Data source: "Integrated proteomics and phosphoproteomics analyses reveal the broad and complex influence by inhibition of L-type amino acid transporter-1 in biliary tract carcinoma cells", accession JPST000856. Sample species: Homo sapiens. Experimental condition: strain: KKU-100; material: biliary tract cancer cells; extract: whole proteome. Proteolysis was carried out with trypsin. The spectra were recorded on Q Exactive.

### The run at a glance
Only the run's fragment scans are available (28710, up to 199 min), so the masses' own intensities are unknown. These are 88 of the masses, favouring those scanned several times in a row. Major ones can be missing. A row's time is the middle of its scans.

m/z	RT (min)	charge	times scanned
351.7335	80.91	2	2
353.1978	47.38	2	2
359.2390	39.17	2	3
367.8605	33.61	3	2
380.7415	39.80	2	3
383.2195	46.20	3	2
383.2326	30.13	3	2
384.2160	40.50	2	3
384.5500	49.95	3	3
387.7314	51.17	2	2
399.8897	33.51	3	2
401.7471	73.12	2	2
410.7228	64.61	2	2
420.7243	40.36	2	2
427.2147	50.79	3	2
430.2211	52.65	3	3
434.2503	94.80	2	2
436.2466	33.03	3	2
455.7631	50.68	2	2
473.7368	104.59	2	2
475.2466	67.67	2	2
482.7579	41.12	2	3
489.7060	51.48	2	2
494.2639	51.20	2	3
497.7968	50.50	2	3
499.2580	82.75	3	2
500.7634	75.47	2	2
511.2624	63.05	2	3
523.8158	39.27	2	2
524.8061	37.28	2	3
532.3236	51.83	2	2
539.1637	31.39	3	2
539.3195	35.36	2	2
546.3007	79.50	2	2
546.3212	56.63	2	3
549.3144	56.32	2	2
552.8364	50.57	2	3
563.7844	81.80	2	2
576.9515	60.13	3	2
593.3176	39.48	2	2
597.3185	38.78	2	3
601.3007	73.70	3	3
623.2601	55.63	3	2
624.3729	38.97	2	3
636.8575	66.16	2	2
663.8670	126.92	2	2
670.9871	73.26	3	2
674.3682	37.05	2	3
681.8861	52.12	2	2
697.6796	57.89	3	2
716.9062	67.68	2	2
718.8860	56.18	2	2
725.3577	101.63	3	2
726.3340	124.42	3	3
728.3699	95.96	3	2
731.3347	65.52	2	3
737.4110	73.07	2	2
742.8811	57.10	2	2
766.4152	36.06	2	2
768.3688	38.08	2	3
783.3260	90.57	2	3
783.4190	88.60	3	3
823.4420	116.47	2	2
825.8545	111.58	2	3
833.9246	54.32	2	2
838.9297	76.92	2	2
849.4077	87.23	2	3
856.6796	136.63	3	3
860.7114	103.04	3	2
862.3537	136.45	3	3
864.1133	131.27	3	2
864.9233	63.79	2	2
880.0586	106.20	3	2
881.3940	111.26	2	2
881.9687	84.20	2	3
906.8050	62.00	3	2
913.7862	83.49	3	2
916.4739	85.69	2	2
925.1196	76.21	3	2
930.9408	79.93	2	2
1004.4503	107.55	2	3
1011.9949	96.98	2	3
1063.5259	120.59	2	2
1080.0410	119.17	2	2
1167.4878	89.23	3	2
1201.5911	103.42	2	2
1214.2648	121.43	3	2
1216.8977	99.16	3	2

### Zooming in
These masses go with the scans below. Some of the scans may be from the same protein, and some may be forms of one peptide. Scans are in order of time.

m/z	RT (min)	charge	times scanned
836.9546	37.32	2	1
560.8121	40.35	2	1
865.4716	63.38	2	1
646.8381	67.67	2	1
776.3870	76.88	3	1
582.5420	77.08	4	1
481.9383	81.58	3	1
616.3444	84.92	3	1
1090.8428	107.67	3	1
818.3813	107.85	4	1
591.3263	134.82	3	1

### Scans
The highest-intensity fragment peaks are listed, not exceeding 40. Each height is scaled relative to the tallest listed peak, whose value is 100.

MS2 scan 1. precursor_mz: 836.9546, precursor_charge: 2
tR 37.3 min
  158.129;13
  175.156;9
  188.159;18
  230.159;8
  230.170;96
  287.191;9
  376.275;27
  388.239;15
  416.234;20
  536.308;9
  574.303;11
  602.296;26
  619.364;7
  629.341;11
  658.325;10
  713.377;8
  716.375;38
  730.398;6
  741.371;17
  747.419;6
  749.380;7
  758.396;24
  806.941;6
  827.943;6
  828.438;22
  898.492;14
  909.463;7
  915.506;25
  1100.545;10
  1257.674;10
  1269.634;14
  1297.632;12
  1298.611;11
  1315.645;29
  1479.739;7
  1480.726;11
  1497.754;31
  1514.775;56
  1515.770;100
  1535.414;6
Peptide matches:
#1 [TMT6plex]-GEGERPAQNEK[TMT6plex] (0.99)
Explained peaks:
  376.28 y1
  619.36 y3
  747.42 y4
  915.51 y6
  536.31 y7^2+
  1257.67 y9
  629.34 y9^2+
  287.19 b1
  416.23 b2
  602.30 b4
  758.40 b5
  1297.63 b10
  730.40 y4-NH3
  741.37 b5-NH3
  909.46 b7-NH3
  388.24 a2
  574.30 a4
  1269.63 a10
  827.94 prec-H2O^2+
  828.44 prec-NH3^2+
  230.17 whole tag

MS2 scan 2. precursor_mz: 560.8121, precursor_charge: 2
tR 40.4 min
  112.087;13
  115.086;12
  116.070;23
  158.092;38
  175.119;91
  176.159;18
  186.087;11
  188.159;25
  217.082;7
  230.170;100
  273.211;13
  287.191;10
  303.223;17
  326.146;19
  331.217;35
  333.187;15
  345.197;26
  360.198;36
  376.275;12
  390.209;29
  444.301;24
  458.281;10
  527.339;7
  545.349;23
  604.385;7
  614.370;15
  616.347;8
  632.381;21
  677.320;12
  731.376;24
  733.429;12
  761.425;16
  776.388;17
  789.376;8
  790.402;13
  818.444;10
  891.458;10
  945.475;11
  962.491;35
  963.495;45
Peptide matches:
#1 [TMT6plex]-TLTSEGQR (0.99)
Explained peaks:
  175.12 y1
  360.20 y3
  677.32 y6
  790.40 y7
  331.22 b1
  444.30 b2
  545.35 b3
  632.38 b4
  761.43 b5
  818.44 b6
  158.09 y1-NH3
  527.34 b3-H2O
  614.37 b4-H2O
  303.22 a1
  604.39 a4
  733.43 a5
  186.09 int(GQ)
  217.08 int(SE)
  112.09 imm. R-NH3
  230.17 whole tag

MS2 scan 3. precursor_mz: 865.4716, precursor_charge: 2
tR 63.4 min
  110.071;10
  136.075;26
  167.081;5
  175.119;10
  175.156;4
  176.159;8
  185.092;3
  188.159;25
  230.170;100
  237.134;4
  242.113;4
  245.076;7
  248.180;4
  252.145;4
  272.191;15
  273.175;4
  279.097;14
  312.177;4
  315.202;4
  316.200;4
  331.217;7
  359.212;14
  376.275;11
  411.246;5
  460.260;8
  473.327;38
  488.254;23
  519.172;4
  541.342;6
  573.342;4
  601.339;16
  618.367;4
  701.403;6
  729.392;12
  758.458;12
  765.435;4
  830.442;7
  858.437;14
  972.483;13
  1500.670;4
Peptide matches:
#1 [TMT6plex]-EELQENPSTPK[TMT6plex] (0.99)
Explained peaks:
  376.28 y1
  473.33 y2
  758.46 y5
  359.21 b1
  488.25 b2
  601.34 b3
  729.39 b4
  858.44 b5
  972.48 b6
  331.22 a1
  460.26 a2
  573.34 a3
  701.40 a4
  830.44 a5
  230.17 whole tag

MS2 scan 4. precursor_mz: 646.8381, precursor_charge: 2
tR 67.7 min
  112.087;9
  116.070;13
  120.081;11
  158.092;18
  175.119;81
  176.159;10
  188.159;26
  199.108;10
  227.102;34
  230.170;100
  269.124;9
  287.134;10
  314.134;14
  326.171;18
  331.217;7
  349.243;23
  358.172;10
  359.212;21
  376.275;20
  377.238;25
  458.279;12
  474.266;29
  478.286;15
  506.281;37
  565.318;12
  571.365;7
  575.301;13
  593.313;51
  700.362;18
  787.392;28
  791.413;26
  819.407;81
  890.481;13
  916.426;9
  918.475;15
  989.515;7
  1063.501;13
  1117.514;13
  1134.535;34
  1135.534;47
Peptide matches:
#1 [TMT6plex]-FESPEVAER (0.99)
Explained peaks:
  175.12 y1
  474.27 y4
  700.36 y6
  787.39 y7
  377.24 b1
  506.28 b2
  593.31 b3
  819.41 b5
  918.48 b6
  989.52 b7
  158.09 y1-NH3
  287.13 y2-NH3
  358.17 y3-NH3
  575.30 b3-H2O
  349.24 a1
  478.29 a2
  565.32 a3
  791.41 a5
  890.48 a6
  199.11 int(PE-CO)
  227.10 int(PE)
  314.13 int(ESP)
  326.17 int(PEV)
  112.09 imm. R-NH3
  120.08 imm. F
  230.17 whole tag

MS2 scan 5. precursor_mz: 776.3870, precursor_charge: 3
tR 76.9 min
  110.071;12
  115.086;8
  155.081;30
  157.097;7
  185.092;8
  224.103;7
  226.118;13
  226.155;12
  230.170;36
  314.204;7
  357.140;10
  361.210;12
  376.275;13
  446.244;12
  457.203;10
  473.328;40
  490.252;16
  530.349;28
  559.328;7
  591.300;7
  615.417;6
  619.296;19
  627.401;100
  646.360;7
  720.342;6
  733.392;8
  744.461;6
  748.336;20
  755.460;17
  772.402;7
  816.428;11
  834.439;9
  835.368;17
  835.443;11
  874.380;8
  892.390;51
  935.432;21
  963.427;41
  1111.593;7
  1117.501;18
Peptide matches:
#1 [TMT6plex]-MEEESGAPGVPSGN[Deamidated]GAPGPK[TMT6plex] (0.85)
#2 something unlisted (0.15)
Explained peaks:
  376.28 y1
  473.33 y2
  530.35 y3
  627.40 y4
  314.20 y4^2+
  755.46 y6
  1111.59 y10
  361.21 b1
  490.25 b2
  619.30 b3
  748.34 b4
  835.37 b5
  892.39 b6
  963.43 b7
  1117.50 b9
  874.38 b6-H2O
  591.30 a3
  720.34 a4
  935.43 a7
  155.08 int(PG)
  157.10 int(GV)
  185.09 int(PS)
  226.12 int(GAP)
  357.14 int(PSGN[Deamidated])
  230.17 whole tag

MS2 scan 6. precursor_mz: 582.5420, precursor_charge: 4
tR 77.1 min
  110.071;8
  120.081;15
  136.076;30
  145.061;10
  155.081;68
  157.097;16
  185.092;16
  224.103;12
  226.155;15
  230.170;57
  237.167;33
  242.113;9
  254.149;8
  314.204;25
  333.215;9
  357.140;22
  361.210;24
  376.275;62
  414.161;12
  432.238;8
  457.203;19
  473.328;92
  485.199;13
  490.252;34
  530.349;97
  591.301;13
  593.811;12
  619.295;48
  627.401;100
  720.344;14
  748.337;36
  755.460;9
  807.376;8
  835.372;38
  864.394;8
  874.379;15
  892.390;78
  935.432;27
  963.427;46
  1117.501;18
The same neutral mass as scan 5, at another charge and at about the same time. Shared peaks include that scan's b7, b9, y1, y2, y3, y4, y4^2+ and y6.
Peptide matches:
#1 [TMT6plex]-MEEESGAPGVPSGN[Deamidated]GAPGPK[TMT6plex] (0.80)
#2 something unlisted (0.20)
Explained peaks:
  376.28 y1
  473.33 y2
  237.17 y2^2+
  530.35 y3
  627.40 y4
  314.20 y4^2+
  755.46 y6
  361.21 b1
  490.25 b2
  619.30 b3
  748.34 b4
  835.37 b5
  892.39 b6
  963.43 b7
  1117.50 b9
  874.38 b6-H2O
  333.22 a1
  591.30 a3
  720.34 a4
  807.38 a5
  864.39 a6
  935.43 a7
  145.06 int(SG)
  155.08 int(PG)
  157.10 int(GV)
  185.09 int(PS)
  224.10 int(PSG-H2O)
  242.11 int(PSG)
  254.15 int(PGV)
  357.14 int(PSGN[Deamidated])
  414.16 int(PSGN[Deamidated]G)
  485.20 int(PSGN[Deamidated]GA)
  230.17 whole tag

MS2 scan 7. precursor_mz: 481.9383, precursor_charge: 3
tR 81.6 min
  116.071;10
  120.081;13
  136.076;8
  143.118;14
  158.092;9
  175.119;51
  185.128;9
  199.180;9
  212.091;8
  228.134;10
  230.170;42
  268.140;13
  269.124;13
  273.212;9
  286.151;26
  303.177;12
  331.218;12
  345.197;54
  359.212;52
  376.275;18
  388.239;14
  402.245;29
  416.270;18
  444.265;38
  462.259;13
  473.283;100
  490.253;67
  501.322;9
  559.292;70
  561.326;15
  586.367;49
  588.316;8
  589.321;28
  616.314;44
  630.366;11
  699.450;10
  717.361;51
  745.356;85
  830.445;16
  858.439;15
Peptide matches:
#1 [TMT6plex]-DVN[Deamidated]GELIAVQR (0.99)
Explained peaks:
  175.12 y1
  303.18 y2
  402.25 y3
  473.28 y4
  586.37 y5
  699.45 y6
  345.20 b1
  444.27 b2
  559.29 b3
  616.31 b4
  745.36 b5
  858.44 b6
  158.09 y1-NH3
  286.15 y2-NH3
  416.27 a2
  588.32 a4
  717.36 a5
  830.45 a6
  185.13 int(IA)
  228.13 int(VQ)
  230.17 whole tag

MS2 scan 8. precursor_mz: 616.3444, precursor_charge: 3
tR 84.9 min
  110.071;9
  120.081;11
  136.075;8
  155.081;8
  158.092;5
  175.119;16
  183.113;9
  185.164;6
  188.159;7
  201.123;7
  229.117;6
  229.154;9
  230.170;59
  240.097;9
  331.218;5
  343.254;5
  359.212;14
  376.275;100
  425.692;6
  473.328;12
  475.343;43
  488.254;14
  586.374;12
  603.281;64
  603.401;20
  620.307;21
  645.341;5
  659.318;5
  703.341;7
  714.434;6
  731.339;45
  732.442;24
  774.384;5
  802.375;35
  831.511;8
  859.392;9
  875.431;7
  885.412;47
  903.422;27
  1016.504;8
Peptide matches:
#1 [TMT6plex]-EEDQATLVEQVK[TMT6plex] (0.99)
Explained peaks:
  376.28 y1
  475.34 y2
  603.40 y3
  732.44 y4
  831.51 y5
  359.21 b1
  488.25 b2
  603.28 b3
  731.34 b4
  802.38 b5
  903.42 b6
  1016.50 b7
  586.37 y3-NH3
  714.43 y4-H2O
  885.41 b6-H2O
  331.22 a1
  703.34 a4
  774.38 a5
  875.43 a6
  201.12 int(VE-CO)
  229.12 int(VE)
  230.17 whole tag

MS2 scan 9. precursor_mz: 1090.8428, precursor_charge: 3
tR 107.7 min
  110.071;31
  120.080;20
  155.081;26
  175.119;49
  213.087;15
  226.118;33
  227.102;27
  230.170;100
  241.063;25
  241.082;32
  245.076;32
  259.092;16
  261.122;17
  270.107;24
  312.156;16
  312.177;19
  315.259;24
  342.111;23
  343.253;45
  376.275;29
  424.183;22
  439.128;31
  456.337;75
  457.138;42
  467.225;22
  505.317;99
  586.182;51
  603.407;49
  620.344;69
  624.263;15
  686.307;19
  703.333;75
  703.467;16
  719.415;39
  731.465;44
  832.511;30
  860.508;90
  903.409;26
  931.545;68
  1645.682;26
Peptide matches:
#1 [TMT6plex]-ILFQEAPN[Deamidated]GPGAEAPEEEEEAEPYMHR (0.85)
#2 [TMT6plex]-ILFQEAPNGPGAEAPEEEEEAEPYMHR isolated at M+1 (0.05)
Explained peaks (first sequence):
  175.12 y1
  312.18 y2
  703.33 y5
  903.41 y7
  1645.68 y13
  343.25 b1
  456.34 b2
  603.41 b3
  731.47 b4
  860.51 b5
  931.55 b6
  686.31 y5-NH3
  315.26 a1
  703.47 a4
  832.51 a5
  155.08 int(GP)
  213.09 int(PN[Deamidated])
  226.12 int(PGA)
  227.10 int(PE)
  241.08 int(EE-H2O)
  259.09 int(EE)
  261.12 int(PY)
  270.11 int(PN[Deamidated]G)
  424.18 int(PN[Deamidated]GPG)
  110.07 imm. H
  120.08 imm. F
  230.17 whole tag

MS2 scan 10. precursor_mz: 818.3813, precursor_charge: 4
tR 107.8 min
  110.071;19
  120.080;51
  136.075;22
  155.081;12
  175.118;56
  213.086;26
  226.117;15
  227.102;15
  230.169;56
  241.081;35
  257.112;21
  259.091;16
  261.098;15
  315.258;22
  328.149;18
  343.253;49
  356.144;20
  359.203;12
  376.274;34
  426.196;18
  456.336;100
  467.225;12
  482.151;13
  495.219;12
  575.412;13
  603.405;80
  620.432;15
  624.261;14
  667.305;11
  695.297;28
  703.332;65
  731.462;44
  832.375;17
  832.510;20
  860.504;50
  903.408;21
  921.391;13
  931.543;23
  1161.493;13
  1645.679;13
Same neutral mass as scan 9, at another charge and at about the same time. Recurring here: scan 9's b3, b4, b5, b6, y1, y5, y7 and y13.
Peptide matches:
#1 [TMT6plex]-ILFQEAPN[Deamidated]GPGAEAPEEEEEAEPYMHR (0.90)
Explained peaks:
  175.12 y1
  703.33 y5
  832.38 y6
  903.41 y7
  1161.49 y9
  1645.68 y13
  343.25 b1
  456.34 b2
  603.41 b3
  731.46 b4
  860.50 b5
  931.54 b6
  315.26 a1
  575.41 a3
  832.51 a5
  155.08 int(GP)
  213.09 int(PN[Deamidated])
  226.12 int(PGA)
  227.10 int(PE)
  241.08 int(EE-H2O)
  259.09 int(EE)
  356.14 int(PEE)
  426.20 int(QEAP)
  495.22 int(PN[Deamidated]GPGA)
  110.07 imm. H
  120.08 imm. F
  136.08 imm. Y
  230.17 whole tag

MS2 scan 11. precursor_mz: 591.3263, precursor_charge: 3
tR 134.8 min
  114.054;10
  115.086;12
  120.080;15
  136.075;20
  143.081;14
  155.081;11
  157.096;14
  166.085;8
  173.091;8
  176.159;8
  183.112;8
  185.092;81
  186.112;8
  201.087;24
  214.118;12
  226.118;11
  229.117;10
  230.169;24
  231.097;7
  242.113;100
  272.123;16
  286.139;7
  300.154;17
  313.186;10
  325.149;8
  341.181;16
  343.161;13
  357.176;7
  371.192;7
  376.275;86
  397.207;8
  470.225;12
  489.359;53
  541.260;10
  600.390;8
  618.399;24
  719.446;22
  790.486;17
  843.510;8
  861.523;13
Peptide matches:
#1 [Acetyl]-AAGVEAAAEVAATEIK[TMT6plex] (0.99)
Explained peaks:
  376.28 y1
  489.36 y2
  618.40 y3
  719.45 y4
  790.49 y5
  861.52 y6
  114.05 b1
  185.09 b2
  242.11 b3
  341.18 b4
  470.23 b5
  541.26 b6
  600.39 y3-H2O
  843.51 y6-H2O
  157.10 a2
  214.12 a3
  313.19 a4
  115.09 int(AA-CO)
  143.08 int(AA)
  155.08 int(AT-H2O)
  173.09 int(AT)
  201.09 int(EA)
  229.12 int(VE)
  231.10 int(TE)
  272.12 int(EAA)
  286.14 int(GVE)
  300.15 int(VEA)
  343.16 int(EAAA)
  357.18 int(AGVE)
  371.19 int(VEAA)
  230.17 whole tag

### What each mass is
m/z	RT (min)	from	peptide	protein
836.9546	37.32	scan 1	[TMT6plex]-GEGERPAQNEK[TMT6plex]	HNRNPM
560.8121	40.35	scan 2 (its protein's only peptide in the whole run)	[TMT6plex]-TLTSEGQR	EOGT (rests on one peptide)
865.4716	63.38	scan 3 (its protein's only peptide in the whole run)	[TMT6plex]-EELQENPSTPK[TMT6plex]	TAOK2 (rests on one peptide)
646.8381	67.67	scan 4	[TMT6plex]-FESPEVAER	HNRNPM
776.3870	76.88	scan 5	[TMT6plex]-MEEESGAPGVPSGN[Deamidated]GAPGPK[TMT6plex]	HNRNPM
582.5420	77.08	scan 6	[TMT6plex]-MEEESGAPGVPSGN[Deamidated]GAPGPK[TMT6plex] (uncertain)	HNRNPM, if the peptide is right
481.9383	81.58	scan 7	[TMT6plex]-DVN[Deamidated]GELIAVQR	RAD50
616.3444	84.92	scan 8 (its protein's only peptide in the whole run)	[TMT6plex]-EEDQATLVEQVK[TMT6plex]	RSRC1 (rests on one peptide)
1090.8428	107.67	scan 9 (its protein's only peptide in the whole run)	[TMT6plex]-ILFQEAPN[Deamidated]GPGAEAPEEEEEAEPYMHR	TAOK2 (rests on one peptide)
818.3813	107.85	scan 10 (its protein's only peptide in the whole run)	[TMT6plex]-ILFQEAPN[Deamidated]GPGAEAPEEEEEAEPYMHR	TAOK2 (rests on one peptide)
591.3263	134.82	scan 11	[Acetyl]-AAGVEAAAEVAATEIK[TMT6plex]	HNRNPM

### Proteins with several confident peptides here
- Scans 1, 4, 5 and 11: 4 peptides of Heterogeneous nuclear ribonucleoprotein M (HNRNPM, P52272). These scans cover residues 2-48 and 699-707 of its 730 residues. Scan 6 may belong here too.
- Scans 3, 9 and 10: 2 peptides of Serine/threonine-protein kinase TAO2 (TAOK2, Q9UL54). These scans cover residues 315-341 and 596-606 of its 1235 residues.